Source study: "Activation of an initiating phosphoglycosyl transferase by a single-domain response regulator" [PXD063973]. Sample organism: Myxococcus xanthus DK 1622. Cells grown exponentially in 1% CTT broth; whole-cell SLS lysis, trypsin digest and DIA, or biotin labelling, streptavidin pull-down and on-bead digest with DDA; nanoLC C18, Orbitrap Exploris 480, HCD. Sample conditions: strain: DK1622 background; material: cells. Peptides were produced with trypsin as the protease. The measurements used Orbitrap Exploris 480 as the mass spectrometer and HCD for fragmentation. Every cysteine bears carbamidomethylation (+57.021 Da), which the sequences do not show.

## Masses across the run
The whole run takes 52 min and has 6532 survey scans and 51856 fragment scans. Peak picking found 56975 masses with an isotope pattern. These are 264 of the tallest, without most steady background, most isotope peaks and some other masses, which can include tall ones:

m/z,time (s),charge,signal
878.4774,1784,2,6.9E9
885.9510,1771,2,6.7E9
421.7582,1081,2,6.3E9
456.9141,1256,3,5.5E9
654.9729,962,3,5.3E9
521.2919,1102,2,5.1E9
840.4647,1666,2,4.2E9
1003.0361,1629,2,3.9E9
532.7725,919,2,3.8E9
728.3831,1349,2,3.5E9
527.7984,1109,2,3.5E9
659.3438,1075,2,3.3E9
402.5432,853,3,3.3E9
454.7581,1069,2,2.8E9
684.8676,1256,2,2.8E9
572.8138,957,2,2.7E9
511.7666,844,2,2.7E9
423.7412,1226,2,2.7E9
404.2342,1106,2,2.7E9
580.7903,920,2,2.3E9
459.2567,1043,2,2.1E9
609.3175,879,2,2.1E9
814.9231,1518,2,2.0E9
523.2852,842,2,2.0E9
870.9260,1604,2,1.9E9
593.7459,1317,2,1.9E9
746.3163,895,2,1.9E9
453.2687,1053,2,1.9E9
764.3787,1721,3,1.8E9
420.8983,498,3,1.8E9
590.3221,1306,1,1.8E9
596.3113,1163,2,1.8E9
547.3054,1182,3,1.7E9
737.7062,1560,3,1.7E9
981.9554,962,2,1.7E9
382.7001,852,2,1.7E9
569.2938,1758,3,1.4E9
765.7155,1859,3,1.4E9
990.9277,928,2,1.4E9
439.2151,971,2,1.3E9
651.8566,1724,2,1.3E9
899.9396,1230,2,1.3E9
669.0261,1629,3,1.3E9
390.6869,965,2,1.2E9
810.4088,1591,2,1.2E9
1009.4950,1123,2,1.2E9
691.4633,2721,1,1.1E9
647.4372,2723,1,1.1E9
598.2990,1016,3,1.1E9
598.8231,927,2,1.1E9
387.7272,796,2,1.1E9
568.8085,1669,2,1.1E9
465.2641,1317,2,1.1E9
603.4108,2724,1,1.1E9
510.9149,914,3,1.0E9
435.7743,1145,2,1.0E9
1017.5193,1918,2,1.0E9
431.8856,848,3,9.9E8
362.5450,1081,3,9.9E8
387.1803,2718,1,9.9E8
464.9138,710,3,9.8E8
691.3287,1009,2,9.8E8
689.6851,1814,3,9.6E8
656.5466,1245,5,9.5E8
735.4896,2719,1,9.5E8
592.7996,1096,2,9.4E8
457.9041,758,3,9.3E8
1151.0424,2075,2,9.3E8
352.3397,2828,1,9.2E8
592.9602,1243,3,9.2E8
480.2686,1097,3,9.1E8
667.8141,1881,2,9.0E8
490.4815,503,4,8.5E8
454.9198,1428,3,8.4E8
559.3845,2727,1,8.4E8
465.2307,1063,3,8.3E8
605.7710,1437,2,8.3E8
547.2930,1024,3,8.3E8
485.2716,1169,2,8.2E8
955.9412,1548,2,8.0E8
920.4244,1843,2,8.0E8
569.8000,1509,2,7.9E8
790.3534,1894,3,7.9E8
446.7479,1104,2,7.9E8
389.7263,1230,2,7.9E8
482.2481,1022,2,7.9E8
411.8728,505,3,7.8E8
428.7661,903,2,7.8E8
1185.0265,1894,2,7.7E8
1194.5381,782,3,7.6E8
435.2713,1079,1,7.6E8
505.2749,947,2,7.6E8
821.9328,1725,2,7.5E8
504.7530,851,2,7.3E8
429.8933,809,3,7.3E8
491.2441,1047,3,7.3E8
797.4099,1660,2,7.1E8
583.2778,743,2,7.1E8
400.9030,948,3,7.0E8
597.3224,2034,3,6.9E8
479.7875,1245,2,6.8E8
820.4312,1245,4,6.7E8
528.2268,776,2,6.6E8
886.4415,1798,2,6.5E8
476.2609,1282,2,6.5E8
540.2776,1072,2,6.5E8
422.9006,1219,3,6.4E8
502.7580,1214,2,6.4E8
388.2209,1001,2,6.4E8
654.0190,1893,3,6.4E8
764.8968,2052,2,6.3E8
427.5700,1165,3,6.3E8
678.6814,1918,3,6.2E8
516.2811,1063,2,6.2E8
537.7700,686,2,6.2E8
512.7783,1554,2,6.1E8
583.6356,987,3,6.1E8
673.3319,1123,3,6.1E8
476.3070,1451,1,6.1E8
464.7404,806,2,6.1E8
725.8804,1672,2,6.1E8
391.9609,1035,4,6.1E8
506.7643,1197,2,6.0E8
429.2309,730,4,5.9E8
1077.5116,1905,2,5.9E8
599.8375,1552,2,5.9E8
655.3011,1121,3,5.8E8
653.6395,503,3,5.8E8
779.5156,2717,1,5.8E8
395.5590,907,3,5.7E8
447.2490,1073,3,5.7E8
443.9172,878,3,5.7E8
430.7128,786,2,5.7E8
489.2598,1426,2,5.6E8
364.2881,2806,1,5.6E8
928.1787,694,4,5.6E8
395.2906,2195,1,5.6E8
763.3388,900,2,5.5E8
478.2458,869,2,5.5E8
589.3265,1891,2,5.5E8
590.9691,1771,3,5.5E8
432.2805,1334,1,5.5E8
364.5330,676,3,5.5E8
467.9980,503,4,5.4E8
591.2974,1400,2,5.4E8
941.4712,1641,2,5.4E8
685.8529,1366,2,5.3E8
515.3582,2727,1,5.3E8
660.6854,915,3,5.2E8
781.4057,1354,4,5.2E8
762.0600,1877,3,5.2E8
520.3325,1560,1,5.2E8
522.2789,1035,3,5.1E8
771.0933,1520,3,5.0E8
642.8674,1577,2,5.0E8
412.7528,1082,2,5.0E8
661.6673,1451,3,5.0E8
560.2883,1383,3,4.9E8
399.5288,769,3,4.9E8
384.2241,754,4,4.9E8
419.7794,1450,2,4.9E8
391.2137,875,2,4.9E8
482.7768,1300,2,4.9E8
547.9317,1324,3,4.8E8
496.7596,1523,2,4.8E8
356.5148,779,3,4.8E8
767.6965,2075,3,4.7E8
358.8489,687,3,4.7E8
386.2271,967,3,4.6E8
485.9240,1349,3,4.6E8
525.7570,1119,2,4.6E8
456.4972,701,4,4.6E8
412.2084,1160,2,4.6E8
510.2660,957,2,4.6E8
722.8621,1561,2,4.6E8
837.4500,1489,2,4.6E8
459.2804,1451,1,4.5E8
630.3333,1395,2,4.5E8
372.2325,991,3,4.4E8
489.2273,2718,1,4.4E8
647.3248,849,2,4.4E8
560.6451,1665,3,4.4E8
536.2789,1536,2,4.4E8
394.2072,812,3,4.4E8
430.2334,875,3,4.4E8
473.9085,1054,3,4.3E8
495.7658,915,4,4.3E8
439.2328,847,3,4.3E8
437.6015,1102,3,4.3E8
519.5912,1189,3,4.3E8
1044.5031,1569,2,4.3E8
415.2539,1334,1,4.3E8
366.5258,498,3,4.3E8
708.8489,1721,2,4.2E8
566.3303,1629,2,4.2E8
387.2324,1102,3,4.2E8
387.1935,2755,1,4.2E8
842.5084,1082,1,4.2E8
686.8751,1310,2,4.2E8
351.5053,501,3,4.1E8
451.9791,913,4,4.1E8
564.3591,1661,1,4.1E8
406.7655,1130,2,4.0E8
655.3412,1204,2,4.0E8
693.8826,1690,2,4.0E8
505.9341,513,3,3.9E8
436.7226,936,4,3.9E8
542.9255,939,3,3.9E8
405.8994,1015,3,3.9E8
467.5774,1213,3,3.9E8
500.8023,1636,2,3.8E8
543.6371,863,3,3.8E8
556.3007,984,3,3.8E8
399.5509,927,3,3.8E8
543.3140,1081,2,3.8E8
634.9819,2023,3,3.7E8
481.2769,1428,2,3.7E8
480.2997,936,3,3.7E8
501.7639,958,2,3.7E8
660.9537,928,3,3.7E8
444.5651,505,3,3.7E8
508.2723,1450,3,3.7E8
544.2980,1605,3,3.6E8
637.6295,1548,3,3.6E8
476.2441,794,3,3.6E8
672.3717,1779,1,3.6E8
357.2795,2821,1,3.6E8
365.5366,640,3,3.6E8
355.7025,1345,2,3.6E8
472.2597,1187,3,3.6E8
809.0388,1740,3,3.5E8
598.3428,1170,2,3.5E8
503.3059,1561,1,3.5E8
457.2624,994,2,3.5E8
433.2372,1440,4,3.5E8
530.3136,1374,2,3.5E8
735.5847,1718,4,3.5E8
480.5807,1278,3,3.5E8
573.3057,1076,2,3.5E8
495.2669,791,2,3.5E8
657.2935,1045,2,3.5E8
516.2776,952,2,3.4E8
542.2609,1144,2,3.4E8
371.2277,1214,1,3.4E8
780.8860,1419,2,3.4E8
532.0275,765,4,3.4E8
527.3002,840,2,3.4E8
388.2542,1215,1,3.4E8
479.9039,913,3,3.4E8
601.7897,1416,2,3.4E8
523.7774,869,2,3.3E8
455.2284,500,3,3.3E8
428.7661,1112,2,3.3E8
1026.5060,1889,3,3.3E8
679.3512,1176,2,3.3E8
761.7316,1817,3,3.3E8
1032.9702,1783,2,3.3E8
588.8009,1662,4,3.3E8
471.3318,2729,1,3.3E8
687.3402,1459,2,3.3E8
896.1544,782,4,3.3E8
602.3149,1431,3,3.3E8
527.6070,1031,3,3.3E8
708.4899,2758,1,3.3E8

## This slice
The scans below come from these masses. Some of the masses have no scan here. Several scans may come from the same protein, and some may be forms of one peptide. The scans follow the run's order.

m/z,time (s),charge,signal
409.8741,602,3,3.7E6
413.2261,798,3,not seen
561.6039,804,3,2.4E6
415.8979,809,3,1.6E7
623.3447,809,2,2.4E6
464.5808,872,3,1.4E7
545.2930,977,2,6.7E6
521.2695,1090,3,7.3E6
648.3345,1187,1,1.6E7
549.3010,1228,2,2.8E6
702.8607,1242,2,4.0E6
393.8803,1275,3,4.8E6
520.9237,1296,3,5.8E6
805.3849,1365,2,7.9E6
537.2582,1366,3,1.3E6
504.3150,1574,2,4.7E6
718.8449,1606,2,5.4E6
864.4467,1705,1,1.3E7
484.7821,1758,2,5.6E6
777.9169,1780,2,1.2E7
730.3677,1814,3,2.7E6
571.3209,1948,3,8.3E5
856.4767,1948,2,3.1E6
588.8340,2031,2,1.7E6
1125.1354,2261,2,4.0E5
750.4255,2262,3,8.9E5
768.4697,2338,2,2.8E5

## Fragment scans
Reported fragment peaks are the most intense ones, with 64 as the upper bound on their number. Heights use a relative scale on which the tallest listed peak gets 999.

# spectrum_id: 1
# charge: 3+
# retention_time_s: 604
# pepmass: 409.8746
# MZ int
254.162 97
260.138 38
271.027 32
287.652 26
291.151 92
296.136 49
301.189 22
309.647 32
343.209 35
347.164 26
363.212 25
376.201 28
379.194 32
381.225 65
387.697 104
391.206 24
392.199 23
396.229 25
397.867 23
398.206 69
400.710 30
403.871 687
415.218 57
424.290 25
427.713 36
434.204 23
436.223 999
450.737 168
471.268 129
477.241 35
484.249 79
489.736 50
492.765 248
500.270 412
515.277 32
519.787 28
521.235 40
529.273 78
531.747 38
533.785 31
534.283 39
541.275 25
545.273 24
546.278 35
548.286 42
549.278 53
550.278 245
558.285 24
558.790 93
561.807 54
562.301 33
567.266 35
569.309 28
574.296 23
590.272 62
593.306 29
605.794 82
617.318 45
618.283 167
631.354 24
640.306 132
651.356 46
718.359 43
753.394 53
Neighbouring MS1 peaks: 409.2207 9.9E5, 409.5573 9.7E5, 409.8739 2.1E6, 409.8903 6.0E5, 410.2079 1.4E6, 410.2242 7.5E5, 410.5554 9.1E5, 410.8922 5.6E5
Fragment ions:
y3	347.164
y4	434.204
y5	521.235
y6	618.283
y6++	309.647
y7++	387.697
y8++	436.223
y8+++	291.151
y9++	492.765
y10++	550.278
y8-NH3++	427.713
y9-NH3++	484.249
y10-H2O++	541.275
b5-NH3	593.306
b9-H2O++	489.736
precursor-H2O+++	403.871
int PR	254.162
int PRPSSD	640.306
Call: QDLPRPSSDGR (0.99)

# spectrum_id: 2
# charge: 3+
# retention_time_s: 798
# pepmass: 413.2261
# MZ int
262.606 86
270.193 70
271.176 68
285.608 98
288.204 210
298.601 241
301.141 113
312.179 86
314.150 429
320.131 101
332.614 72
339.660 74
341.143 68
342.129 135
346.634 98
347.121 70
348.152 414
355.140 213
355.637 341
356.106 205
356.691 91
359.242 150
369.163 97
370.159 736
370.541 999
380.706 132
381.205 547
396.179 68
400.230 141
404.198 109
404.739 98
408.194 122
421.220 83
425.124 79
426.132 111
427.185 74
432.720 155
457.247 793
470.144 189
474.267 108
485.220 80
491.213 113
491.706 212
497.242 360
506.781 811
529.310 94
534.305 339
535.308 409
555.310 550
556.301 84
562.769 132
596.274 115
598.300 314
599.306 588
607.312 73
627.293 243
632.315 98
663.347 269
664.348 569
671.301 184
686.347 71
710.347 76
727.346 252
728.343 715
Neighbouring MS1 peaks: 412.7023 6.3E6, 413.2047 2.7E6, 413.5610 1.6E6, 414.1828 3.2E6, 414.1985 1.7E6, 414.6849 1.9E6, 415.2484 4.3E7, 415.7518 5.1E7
Fragment ions:
y2	288.204
y3	359.242
y4	474.267
y6	686.347
y8++	457.247
y9++	506.781
y10++	555.310
y10+++	370.541
y2-H2O	270.193
y2-NH3	271.176
Call: GAPVARPDDALR (0.99)

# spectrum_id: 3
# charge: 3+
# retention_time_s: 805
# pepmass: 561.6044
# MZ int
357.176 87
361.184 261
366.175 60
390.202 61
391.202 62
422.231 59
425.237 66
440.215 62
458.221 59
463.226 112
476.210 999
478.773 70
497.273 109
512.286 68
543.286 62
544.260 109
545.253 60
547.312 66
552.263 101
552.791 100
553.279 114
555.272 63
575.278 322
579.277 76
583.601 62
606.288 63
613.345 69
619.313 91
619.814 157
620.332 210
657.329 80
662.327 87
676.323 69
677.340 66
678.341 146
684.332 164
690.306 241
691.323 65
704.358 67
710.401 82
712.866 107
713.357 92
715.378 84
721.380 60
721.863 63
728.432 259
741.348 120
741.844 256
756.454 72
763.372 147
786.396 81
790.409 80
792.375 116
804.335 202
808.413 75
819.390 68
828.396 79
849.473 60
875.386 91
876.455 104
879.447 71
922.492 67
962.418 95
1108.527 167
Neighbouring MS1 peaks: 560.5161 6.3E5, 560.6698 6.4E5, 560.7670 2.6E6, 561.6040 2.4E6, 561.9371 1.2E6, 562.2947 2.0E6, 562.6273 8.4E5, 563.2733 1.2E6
Fragment ions:
y3	361.184
y4	476.210
y5	575.278
y6	690.306
y8	875.386
y9	962.418
b6	721.380
b7	808.413
b8	879.447
b10	1108.527
b6-NH3	704.358
b7-H2O	790.409
Call: TKYNLTSANDVN[+0.9840]GER (0.99)

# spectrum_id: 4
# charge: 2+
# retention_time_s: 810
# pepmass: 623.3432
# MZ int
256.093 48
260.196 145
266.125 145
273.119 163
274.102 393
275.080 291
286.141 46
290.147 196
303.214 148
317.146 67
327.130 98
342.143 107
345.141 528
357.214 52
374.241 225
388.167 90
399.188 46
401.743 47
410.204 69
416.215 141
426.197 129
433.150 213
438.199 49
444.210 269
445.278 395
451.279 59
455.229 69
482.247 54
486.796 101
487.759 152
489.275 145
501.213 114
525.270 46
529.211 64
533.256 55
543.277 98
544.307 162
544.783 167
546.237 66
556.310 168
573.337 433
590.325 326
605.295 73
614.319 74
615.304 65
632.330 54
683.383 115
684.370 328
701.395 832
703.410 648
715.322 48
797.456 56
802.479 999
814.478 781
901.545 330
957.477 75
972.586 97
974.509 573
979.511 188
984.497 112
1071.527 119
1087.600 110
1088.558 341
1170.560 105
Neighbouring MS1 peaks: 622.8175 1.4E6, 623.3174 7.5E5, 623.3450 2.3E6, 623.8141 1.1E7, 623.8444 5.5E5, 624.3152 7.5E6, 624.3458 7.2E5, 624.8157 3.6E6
Fragment ions:
y2	303.214
y4	489.275
y5	590.325
y6	703.410
y7	802.479
y7++	401.743
y8	901.545
y8++	451.279
y9	972.586
y9++	486.796
y10++	544.307
b3	274.102
b4	345.141
b5	444.210
b6	543.277
b3-H2O	256.093
b4-H2O	327.130
b5-H2O	426.197
b6-H2O	525.270
a4	317.146
a5	416.215
int DAV	286.141
Call: SADAVVLTGEKR (0.99)
Another precursor seems to contribute: SANCLQQANIK (2+, m/z 623.82): y2 260.196, b3 273.119, y3 374.241, b4 433.150, y4 445.278, b5 546.237, y5 573.337, y6 701.395, y7 814.478, y8 974.509, y9 1088.558

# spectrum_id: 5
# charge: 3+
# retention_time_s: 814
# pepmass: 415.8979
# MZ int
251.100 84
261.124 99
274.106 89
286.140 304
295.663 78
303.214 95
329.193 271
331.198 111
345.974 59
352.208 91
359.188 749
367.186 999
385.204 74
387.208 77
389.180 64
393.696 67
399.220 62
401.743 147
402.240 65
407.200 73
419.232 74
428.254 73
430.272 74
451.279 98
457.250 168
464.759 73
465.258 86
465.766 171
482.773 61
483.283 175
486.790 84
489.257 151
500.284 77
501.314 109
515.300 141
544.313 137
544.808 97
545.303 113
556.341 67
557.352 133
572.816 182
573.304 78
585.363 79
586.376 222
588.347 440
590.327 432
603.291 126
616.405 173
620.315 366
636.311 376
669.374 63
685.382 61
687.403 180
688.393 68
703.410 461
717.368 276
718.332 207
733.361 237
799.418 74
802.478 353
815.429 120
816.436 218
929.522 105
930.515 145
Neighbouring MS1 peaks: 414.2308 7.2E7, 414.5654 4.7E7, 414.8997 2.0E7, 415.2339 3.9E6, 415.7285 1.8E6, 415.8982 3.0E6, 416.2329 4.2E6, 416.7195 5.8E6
Same neutral mass as scan 4, in a different charge state and at about the same time. The peaks in common include scan 4's y2, y5, y6, y7, y7++, y8++, y9++ and y10++.
Fragment ions:
y2	303.214
y5	590.327
y5++	295.663
y6	703.410
y6++	352.208
y7	802.478
y7++	401.743
y8++	451.279
y9++	486.790
y10++	544.313
b3	274.106
y5-NH3	573.304
Call: SADAVVLTGEKR (0.99)

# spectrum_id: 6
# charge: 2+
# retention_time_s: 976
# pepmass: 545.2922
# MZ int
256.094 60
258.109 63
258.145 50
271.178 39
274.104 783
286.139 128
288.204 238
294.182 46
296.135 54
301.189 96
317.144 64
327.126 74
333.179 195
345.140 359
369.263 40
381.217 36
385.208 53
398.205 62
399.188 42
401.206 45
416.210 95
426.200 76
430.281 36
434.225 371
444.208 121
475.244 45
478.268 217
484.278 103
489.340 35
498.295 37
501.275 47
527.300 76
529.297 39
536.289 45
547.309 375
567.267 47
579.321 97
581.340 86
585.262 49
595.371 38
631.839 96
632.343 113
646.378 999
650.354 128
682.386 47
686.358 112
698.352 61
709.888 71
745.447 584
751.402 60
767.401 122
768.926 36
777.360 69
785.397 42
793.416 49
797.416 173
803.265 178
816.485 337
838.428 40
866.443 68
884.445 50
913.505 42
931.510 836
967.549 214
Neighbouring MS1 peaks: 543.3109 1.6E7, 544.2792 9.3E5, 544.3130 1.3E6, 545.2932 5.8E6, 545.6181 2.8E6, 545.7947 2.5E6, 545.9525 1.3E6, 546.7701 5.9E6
Compared with scan 4, the neutral mass is about 156.10 Da lighter. Shared peaks include that scan's b3, b4 and b5. Moved by the same mass: that scan's y4 to 333.179 (y3 here), y5 to 434.225 (y4 here), y6 to 547.309 (y5 here), y7 to 646.378 (y6 here), y8 to 745.447 (y7 here).
Fragment ions:
y3	333.179
y4	434.225
y5	547.309
y6	646.378
y7	745.447
y8	816.485
y9	931.510
b3	274.104
b4	345.140
b5	444.208
y2-H2O	258.145
y4-H2O	416.210
y5-H2O	529.297
y9-H2O	913.505
b3-H2O	256.094
b5-H2O	426.200
a4	317.144
precursor-H2O++	536.289
int ADA	258.109
int DAV	286.139
int DAVV	385.208
int LTGE	401.206
Call: SADAVVLTGEK (0.99)

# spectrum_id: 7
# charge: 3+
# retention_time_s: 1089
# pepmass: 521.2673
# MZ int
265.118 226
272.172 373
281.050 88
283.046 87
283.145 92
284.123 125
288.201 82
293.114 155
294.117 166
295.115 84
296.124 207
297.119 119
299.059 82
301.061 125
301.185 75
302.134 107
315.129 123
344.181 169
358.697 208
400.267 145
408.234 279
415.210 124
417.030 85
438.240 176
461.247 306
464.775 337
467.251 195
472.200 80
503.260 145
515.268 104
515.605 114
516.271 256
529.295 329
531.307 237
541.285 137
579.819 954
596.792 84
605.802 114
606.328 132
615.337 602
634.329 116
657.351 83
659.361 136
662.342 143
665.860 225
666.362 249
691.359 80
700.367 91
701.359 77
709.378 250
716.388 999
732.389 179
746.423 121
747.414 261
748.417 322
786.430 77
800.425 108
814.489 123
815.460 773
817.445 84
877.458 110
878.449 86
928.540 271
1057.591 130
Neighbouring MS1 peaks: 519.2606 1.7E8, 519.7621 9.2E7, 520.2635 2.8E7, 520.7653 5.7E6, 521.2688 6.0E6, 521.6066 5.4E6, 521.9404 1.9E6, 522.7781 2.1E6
Fragment ions:
y2	272.172
y3	400.267
y4	531.307
y5	659.361
y6	716.388
y6++	358.697
y7	815.460
y7++	408.234
y8	928.540
y8++	464.775
y9	1057.591
y9++	529.295
y10++	579.819
y11++	615.337
y12++	665.860
y13++	709.378
y11-H2O++	606.328
y12-NH3++	657.351
y13-H2O++	700.367
b4-H2O	315.129
precursor-H2O+++	515.268
int ATE-H2O	284.123
int ATE	302.134
int TEI	344.181
precursor-H2O+++ isotope	515.605
y12++ isotope	666.362
Call: GSSTATEIVGQMKPR (0.90)

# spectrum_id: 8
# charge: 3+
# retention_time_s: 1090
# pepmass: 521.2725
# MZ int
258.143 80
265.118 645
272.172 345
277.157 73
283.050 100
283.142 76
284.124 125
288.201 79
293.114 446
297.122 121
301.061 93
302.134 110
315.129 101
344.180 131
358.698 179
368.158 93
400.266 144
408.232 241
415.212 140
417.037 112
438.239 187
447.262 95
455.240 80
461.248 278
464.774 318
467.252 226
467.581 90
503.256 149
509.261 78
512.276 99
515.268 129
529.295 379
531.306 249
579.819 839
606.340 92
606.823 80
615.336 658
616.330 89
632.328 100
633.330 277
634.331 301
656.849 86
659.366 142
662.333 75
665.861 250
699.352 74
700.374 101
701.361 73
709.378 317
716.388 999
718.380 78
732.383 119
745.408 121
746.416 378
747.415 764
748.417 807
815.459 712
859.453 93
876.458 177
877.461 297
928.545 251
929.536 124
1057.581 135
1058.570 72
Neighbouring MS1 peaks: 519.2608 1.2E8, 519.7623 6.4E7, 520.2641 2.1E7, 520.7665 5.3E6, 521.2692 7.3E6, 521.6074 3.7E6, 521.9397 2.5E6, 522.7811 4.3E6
Same precursor as scan 7 and at about the same time. Recurring here: scan 7's y8, y8++, y9, y9++, y10++, y11++, y12++ and y13++.
Fragment ions:
y2	272.172
y3	400.266
y4	531.306
y5	659.366
y6	716.388
y6++	358.698
y7	815.459
y7++	408.232
y8	928.545
y8++	464.774
y9	1057.581
y9++	529.295
y10++	579.819
y11++	615.336
y12++	665.861
y13++	709.378
y11-NH3++	606.823
y13-H2O++	700.374
b4-H2O	315.129
precursor-H2O+++	515.268
int ATE-H2O	284.124
int ATE	302.134
int TEI	344.180
Call: GSSTATEIVGQMKPR (0.99)

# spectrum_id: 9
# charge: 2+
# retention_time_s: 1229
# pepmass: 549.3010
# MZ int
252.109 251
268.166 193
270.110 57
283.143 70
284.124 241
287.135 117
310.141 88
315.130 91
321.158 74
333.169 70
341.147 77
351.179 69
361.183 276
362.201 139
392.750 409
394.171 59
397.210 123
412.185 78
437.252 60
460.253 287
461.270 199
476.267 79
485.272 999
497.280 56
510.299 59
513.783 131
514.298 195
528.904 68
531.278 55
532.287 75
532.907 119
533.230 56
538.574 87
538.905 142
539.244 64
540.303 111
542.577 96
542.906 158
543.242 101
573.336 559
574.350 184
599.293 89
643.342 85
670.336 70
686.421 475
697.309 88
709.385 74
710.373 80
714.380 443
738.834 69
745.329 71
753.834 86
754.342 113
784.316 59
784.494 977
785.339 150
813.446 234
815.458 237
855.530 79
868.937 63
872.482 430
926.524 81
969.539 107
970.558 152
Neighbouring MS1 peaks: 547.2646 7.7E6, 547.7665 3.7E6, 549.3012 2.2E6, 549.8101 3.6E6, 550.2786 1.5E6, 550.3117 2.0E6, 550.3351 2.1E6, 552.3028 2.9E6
Fragment ions:
y3	361.183
y4	460.253
y5	573.336
y6	686.421
y7	815.458
y8	872.482
y9	969.539
y9++	485.272
y10++	513.783
b4	283.143
b5	412.185
y2-NH3	287.135
y9-H2O++	476.267
b5-H2O	394.171
int PGE	284.124
int GPGE	341.147
int PGEI	397.210
Call: AGPGEILVGER (0.99)

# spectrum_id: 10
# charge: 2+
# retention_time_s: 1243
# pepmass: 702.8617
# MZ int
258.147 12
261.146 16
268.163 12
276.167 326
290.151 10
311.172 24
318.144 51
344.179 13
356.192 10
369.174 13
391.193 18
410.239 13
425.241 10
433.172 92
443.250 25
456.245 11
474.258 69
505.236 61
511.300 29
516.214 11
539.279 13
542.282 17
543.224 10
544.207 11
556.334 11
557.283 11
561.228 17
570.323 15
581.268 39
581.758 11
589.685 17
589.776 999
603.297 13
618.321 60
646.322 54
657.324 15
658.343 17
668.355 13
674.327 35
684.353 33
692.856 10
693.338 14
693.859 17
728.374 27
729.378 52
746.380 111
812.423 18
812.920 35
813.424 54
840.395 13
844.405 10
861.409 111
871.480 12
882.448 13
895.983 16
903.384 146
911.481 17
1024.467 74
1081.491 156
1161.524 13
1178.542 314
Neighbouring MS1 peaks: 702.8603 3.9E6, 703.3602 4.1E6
Fragment ions:
y2	276.167
y3	391.193
y4	505.236
y5	618.321
y6	746.380
y7	861.409
y8	1024.467
y9	1081.491
y10	1178.542
y10++	589.776
y11++	646.322
y6-H2O	728.374
y10-NH3	1161.524
y10-NH3++	581.268
precursor-H2O++	693.859
int LPG	268.163
int PGY	318.144
int QIN	356.192
int PGYD	433.172
int PGYDQ	561.228
Call: ILPGYDQINDTR (0.99)

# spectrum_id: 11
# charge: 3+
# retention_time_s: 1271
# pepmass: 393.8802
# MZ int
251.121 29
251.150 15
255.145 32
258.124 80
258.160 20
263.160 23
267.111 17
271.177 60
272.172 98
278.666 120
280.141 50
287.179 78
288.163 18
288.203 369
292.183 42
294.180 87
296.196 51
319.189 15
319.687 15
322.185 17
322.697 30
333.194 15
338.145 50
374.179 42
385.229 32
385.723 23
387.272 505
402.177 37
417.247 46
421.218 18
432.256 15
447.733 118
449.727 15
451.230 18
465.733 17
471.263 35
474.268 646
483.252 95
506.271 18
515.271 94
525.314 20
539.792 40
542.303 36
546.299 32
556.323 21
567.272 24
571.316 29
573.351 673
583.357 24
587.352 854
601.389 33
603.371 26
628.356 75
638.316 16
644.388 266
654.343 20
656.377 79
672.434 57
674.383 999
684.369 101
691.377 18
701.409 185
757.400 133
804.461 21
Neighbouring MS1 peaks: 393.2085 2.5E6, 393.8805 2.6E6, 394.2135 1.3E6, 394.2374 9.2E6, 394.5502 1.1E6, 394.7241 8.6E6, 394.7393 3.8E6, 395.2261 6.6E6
Fragment ions:
y2	272.172
y4	515.271
y5	628.356
y6	757.400
y7++	447.733
y8++	483.252
y9++	539.792
y2-NH3	255.145
Call: TLAHELGWPR (0.90)

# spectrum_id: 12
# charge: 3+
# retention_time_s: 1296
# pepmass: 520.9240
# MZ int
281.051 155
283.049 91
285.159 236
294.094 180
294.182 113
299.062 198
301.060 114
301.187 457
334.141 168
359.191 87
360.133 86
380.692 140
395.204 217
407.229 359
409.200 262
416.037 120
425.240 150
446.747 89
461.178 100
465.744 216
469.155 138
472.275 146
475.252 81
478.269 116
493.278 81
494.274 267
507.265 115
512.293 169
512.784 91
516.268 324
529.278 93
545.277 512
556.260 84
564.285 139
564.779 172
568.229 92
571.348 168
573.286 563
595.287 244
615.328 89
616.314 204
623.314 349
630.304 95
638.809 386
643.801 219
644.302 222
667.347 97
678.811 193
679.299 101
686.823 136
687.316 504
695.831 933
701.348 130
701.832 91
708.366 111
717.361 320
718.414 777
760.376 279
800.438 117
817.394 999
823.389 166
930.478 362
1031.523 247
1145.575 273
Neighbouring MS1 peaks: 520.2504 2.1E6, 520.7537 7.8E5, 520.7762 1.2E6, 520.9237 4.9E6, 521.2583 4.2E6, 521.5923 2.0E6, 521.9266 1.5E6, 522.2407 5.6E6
Fragment ions:
y3	395.204
y4	494.274
y5	623.314
y6	760.376
y6++	380.692
y7	817.394
y7++	409.200
y8	930.478
y8++	465.744
y9	1031.523
y9++	516.268
y10	1145.575
y10++	573.286
y11++	638.809
y12++	695.831
b3	285.159
y9-H2O++	507.265
y10-H2O++	564.285
y10-NH3++	564.779
y11-NH3++	630.304
y12-H2O++	686.823
y12-NH3++	687.316
int NMN	360.133
int NMNT	461.178
Call: GINMNTLGHEVGYR (0.99)

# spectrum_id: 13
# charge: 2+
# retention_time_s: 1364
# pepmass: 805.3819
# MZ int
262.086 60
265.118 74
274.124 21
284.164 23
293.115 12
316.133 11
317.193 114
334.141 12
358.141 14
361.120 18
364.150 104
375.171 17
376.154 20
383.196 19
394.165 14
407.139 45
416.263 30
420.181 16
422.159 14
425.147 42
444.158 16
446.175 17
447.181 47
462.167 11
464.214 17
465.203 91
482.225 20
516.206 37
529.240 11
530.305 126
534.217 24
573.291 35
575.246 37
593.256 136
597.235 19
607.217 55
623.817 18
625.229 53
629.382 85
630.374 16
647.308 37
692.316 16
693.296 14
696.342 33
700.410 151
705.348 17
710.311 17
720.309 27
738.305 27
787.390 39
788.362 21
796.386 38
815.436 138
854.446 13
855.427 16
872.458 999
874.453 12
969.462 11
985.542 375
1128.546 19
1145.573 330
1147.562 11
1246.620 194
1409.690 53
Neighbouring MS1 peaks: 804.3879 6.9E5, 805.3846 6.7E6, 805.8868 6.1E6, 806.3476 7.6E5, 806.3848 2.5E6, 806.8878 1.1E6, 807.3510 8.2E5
Fragment ions:
y3	317.193
y4	416.263
y5	530.305
y7	700.410
y8	815.436
y9	872.458
y10	985.542
y11	1145.573
y11++	573.291
y12	1246.620
y12++	623.817
y13	1409.690
y13++	705.348
b3	364.150
b4	465.203
b5	625.229
b6	738.305
y9-H2O	854.446
y9-NH3	855.427
y11-NH3	1128.546
y13-H2O++	696.342
b5-H2O	607.217
b6-H2O	720.309
a5	597.235
precursor-H2O++	796.386
int TC	262.086
int YT	265.118
int CI	274.124
int EY	293.115
int TCI	375.171
int YTC-H2O	407.139
int YTC	425.147
Call: AEYTCIGDAVNVAAR (0.99)

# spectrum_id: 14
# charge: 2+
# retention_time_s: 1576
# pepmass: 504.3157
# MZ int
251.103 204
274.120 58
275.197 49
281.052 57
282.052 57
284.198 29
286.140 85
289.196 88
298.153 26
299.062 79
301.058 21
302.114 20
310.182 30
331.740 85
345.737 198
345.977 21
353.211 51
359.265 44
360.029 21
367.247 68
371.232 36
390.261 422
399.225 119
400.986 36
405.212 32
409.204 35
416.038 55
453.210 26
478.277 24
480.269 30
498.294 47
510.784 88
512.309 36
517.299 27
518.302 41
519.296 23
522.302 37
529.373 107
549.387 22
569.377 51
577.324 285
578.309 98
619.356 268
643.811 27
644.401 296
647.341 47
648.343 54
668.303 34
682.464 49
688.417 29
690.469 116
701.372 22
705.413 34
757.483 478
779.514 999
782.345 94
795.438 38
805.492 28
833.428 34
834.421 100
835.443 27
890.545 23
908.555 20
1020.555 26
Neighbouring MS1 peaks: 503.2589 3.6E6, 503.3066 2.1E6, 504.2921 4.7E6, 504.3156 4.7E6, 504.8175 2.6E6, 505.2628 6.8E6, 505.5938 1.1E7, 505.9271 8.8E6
Fragment ions:
y5	569.377
y6	682.464
y7	779.514
y7++	390.261
y8	908.555
b7	805.492
y8-H2O	890.545
int PLR	367.247
int PLRPIL	690.469
Call: VEPLRPILA (0.99)
Another precursor seems to contribute: HSLDTNNIPFLSR (3+, m/z 505.26): b4 453.210, y4 522.302, y5 619.356, b6 668.303, b7 782.345

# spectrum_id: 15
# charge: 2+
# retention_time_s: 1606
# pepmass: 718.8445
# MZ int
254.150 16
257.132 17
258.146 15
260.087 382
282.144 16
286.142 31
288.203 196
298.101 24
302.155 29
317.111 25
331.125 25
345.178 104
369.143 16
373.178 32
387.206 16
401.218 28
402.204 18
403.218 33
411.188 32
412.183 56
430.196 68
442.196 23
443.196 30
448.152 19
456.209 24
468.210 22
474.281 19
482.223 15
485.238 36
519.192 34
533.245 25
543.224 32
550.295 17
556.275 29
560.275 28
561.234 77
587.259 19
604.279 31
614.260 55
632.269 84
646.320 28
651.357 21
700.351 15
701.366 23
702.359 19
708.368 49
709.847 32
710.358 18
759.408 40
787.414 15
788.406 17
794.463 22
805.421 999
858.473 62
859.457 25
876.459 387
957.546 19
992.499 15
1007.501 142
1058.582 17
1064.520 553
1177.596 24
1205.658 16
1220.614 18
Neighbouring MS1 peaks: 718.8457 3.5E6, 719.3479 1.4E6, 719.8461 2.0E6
Fragment ions:
y2	288.203
y4	550.295
y5	651.357
y6	708.368
y7	805.421
y7++	403.218
y8	876.459
y9	1007.501
y10	1064.520
y11	1177.596
b3	260.087
b4	373.178
b5	430.196
b6	561.234
b7	632.269
y7-H2O	787.414
y7-NH3	788.406
b5-H2O	412.183
b6-H2O	543.224
b7-H2O	614.260
a4	345.178
a7	604.279
precursor-H2O++	709.847
int GDI	286.142
int IGM	302.155
Call: SGDIGMAPGTFDLR (0.99)

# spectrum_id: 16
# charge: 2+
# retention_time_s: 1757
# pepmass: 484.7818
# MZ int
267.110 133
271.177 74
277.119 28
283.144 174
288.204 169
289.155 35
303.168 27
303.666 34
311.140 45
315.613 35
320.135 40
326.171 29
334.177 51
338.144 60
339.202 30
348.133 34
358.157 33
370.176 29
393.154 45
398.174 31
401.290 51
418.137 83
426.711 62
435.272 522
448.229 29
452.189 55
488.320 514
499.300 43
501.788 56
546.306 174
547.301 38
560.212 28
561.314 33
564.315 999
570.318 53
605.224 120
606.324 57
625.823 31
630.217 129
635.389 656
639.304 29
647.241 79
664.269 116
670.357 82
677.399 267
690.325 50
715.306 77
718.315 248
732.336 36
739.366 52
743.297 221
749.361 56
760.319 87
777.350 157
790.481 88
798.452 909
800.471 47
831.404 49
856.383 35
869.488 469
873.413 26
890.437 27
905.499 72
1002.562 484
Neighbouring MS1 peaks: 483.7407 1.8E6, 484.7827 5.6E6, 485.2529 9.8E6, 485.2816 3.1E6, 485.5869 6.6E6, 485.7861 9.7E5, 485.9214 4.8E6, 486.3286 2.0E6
Fragment ions:
y2	288.204
y3	401.290
y4	488.320
y5	635.389
y6	798.452
y7	869.488
b3	334.177
y2-NH3	271.177
int YFS	398.174
Call: VAYFSILR (0.99)

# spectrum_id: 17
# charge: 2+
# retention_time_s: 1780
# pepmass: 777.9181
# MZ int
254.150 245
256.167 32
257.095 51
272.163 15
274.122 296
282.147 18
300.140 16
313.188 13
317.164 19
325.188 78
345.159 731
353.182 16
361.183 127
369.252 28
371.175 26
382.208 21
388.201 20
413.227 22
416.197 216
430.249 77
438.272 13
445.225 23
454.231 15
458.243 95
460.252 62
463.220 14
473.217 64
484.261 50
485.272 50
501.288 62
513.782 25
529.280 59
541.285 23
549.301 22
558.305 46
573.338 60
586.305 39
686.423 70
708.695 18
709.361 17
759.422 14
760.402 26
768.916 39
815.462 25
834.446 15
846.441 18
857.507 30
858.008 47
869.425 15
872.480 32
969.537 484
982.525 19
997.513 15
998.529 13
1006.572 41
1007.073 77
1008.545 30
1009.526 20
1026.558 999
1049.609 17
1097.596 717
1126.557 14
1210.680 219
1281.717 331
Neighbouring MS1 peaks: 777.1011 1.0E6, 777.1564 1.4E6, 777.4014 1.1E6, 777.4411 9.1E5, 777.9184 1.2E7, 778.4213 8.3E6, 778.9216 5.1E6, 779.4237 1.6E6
Relative to scan 9, this peptide measures about 457.23 Da heavier. The peaks in common include scan 9's y4, y5, y6, y7, y8, y9, y9++ and y10++. Moved by the same mass: scan 9's b5 to 869.425 (b9 here).
Fragment ions:
y3	361.183
y4	460.252
y5	573.338
y6	686.423
y7	815.462
y8	872.480
y9	969.537
y9++	485.272
y10	1026.558
y10++	513.782
y11	1097.596
y11++	549.301
y12	1210.680
y13	1281.717
b2	274.122
b3	345.159
b4	458.243
b5	529.280
b6	586.305
b9	869.425
y10-H2O	1008.545
y10-NH3	1009.526
a3	317.164
a4	430.249
a5	501.288
a6	558.305
precursor-H2O++	768.916
int ALA	256.167
int ALAG	313.188
int CALA	416.197
Call: LCALAGPGEILVGER (0.99)

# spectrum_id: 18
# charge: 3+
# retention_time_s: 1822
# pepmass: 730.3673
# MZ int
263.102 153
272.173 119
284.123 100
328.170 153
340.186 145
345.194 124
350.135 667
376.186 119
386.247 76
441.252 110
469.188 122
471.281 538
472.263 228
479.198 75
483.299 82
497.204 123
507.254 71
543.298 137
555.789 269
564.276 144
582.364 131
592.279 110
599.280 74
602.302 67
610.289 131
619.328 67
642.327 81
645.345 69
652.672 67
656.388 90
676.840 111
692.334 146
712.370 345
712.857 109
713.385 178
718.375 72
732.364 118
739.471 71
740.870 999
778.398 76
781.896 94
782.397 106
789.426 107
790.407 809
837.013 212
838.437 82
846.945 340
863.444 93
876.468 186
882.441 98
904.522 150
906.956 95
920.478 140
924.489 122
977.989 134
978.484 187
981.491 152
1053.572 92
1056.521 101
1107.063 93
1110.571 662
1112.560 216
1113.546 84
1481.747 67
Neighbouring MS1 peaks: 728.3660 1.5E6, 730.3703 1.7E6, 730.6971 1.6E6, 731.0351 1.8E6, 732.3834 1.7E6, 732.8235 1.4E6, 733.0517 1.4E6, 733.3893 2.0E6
Fragment ions:
y7	789.426
y8	876.468
y10	1110.571
y10++	555.789
y12++	676.840
y13++	712.370
y14++	740.870
y15++	790.407
y16++	846.945
y17++	920.478
y18++	977.989
b3	350.135
b4	497.204
b5	610.289
y14-NH3++	732.364
y15-NH3++	781.896
y16-NH3++	838.437
b4-H2O	479.198
b5-H2O	592.279
int FD	263.102
int DFL	376.186
y15-NH3++ isotope	782.397
y18++ isotope	978.484
Call: SFDFLVGANQPHSAEMAVIR (0.99)

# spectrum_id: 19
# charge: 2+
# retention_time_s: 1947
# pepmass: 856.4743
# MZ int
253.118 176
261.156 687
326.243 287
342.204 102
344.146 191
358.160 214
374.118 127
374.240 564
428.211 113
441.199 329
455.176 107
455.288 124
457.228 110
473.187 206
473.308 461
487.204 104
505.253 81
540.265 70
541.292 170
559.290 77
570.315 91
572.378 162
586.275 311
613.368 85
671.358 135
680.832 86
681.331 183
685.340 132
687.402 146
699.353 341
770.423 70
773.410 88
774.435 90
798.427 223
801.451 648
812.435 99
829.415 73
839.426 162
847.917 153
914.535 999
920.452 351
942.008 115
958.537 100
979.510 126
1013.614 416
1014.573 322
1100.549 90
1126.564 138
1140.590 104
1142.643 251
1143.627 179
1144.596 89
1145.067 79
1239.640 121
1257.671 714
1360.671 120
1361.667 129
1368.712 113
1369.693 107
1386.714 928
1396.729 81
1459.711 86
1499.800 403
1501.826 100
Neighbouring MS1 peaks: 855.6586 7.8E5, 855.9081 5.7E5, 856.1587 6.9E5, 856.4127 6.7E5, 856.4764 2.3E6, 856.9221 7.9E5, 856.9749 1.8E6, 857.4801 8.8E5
Fragment ions:
y2	261.156
y3	374.240
y4	473.308
y5	572.378
y6	687.402
y7	801.451
y8	914.535
y10	1142.643
y11	1257.671
y12	1386.714
y13	1499.800
b3	326.243
b4	455.288
b5	570.315
b6	699.353
b7	798.427
b10	1140.590
b11	1239.640
y12-H2O	1368.712
y12-NH3	1369.693
y12-NH3++	685.340
a6	671.358
int EVL	342.204
int DEV	344.146
int IED	358.160
int EDE	374.118
int DEVL	457.228
int EDEV	473.187
int IEDE	487.204
Call: VLIEDEVLNDVVINK (0.99)

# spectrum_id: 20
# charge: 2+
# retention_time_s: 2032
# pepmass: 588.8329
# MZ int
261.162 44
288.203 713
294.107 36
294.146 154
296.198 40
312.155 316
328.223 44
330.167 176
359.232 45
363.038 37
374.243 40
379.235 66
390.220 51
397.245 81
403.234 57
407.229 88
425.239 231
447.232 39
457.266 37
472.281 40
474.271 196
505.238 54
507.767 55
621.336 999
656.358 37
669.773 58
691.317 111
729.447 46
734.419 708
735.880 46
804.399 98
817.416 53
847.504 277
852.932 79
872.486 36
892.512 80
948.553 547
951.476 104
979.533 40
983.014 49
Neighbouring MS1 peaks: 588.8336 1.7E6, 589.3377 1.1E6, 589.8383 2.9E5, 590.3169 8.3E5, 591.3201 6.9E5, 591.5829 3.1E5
Fragment ions:
y2	288.203
y3	403.234
y4	474.271
y5	621.336
y6	734.419
y7	847.504
y8	948.553
b3	330.167
b3-H2O	312.155
b4-H2O	425.239
int LF	261.162
int TLL	328.223
int LLF	374.243
Call: EVTLLFADIR (0.99)

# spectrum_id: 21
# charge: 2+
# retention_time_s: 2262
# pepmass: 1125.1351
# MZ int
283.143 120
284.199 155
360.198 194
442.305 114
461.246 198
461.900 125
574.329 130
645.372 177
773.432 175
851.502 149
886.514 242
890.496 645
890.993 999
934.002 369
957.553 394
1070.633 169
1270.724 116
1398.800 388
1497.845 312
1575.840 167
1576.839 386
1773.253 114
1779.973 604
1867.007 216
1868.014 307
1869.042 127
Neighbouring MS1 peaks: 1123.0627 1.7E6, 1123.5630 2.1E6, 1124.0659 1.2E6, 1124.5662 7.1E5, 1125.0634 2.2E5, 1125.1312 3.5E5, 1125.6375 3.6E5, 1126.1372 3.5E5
Fragment ions:
y3	360.198
y4	461.246
y5	574.329
y6	645.372
y7	773.432
y8	886.514
y9	957.553
y10	1070.633
y12	1270.724
y14	1497.845
y17	1779.973
y17++	890.496
y18	1867.007
y18++	934.002
b3	284.199
b9	851.502
int PGQ	283.143
y17++ isotope	890.993
y18 isotope	1868.014
Call: LGIVSPGQVQEALALQALTGQR (0.99)

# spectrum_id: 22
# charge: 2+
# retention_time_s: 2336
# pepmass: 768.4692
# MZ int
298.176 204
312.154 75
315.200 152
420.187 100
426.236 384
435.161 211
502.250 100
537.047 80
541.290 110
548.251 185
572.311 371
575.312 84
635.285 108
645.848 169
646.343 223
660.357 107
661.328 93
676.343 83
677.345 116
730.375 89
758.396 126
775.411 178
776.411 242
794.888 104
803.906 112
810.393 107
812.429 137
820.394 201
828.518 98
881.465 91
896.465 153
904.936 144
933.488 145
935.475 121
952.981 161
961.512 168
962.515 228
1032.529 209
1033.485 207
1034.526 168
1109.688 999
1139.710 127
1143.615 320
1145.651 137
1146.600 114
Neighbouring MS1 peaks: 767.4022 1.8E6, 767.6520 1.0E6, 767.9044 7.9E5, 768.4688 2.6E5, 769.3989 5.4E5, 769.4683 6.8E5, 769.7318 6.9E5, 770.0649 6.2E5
Fragment ions:
y8	828.518
y11	1109.688
b3	298.176
b4	426.236
Call: SPLQPALGELLVGLK at M+1 (0.35); or other (0.65)

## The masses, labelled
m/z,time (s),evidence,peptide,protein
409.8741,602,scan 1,QDLPRPSSDGR,Response regulator/adenylate cyclase (Q1CVS0)
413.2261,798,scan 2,GAPVARPDDALR,Response regulator/adenylate cyclase (Q1CVS0)
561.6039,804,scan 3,TKYNLTSANDVN[+0.9840]GER,Tat (Twin-arginine translocation) pathway signal sequence domain protein (Q1DDK9)
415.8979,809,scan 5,SADAVVLTGEKR,Response regulator/adenylate cyclase (Q1CVS0)
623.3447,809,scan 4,SADAVVLTGEKR,Response regulator/adenylate cyclase (Q1CVS0)
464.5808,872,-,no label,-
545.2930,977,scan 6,SADAVVLTGEK,Response regulator/adenylate cyclase (Q1CVS0)
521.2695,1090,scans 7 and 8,GSSTATEIVGQMKPR,Tat (Twin-arginine translocation) pathway signal sequence domain protein (Q1DDK9)
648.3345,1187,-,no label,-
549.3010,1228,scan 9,AGPGEILVGER,Response regulator/adenylate cyclase (Q1CVS0)
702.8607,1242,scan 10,ILPGYDQINDTR,Tat (Twin-arginine translocation) pathway signal sequence domain protein (Q1DDK9)
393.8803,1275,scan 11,TLAHELGWPR,nadK
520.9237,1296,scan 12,GINMNTLGHEVGYR,Tat (Twin-arginine translocation) pathway signal sequence domain protein (Q1DDK9)
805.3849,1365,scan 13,AEYTCIGDAVNVAAR,Response regulator/adenylate cyclase (Q1CVS0)
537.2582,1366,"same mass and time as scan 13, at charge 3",AEYTCIGDAVNVAAR,Response regulator/adenylate cyclase (Q1CVS0)
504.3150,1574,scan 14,VEPLRPILA,Tat (Twin-arginine translocation) pathway signal sequence domain protein (Q1DDK9)
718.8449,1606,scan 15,SGDIGMAPGTFDLR,Tat (Twin-arginine translocation) pathway signal sequence domain protein (Q1DDK9)
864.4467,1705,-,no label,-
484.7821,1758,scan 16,VAYFSILR,nadK
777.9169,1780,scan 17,LCALAGPGEILVGER,Response regulator/adenylate cyclase (Q1CVS0)
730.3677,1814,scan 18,SFDFLVGANQPHSAEMAVIR,Tat (Twin-arginine translocation) pathway signal sequence domain protein (Q1DDK9)
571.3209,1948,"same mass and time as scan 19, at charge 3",VLIEDEVLNDVVINK,nadK
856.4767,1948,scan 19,VLIEDEVLNDVVINK,nadK
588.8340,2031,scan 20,EVTLLFADIR,Response regulator/adenylate cyclase (Q1CVS0)
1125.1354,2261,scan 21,LGIVSPGQVQEALALQALTGQR,Response regulator/adenylate cyclase (Q1CVS0)
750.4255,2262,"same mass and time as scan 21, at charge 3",LGIVSPGQVQEALALQALTGQR,Response regulator/adenylate cyclase (Q1CVS0)
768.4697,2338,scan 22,SPLQPALGELLVGLK at M+1 (only a guess),"Response regulator/adenylate cyclase (Q1CVS0), if the peptide is right"

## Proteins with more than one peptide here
- Scans 1, 2, 4, 5, 6, 9, 13, 17, 20 and 21: 9 peptides of Response regulator/adenylate cyclase (MXAN_7396, Q1CVS0). These scans cover residues 26-47, 142-152, 297-318, 367-378 and 435-464 of its 497 residues. Scan 22 may belong here too.
- Scans 3, 7, 8, 10, 12, 14, 15 and 18: 7 peptides of Tat (Twin-arginine translocation) pathway signal sequence domain protein (MXAN_1003, Q1DDK9). These scans cover residues 88-99, 140-153, 168-182, 275-309, 422-435 and 468-476 of its 476 residues.
- Scans 11, 16 and 19: 3 peptides of NAD kinase (nadK, A0A7Y4IJL1). These scans cover residues 36-45, 130-144 and 266-273 of its 281 residues.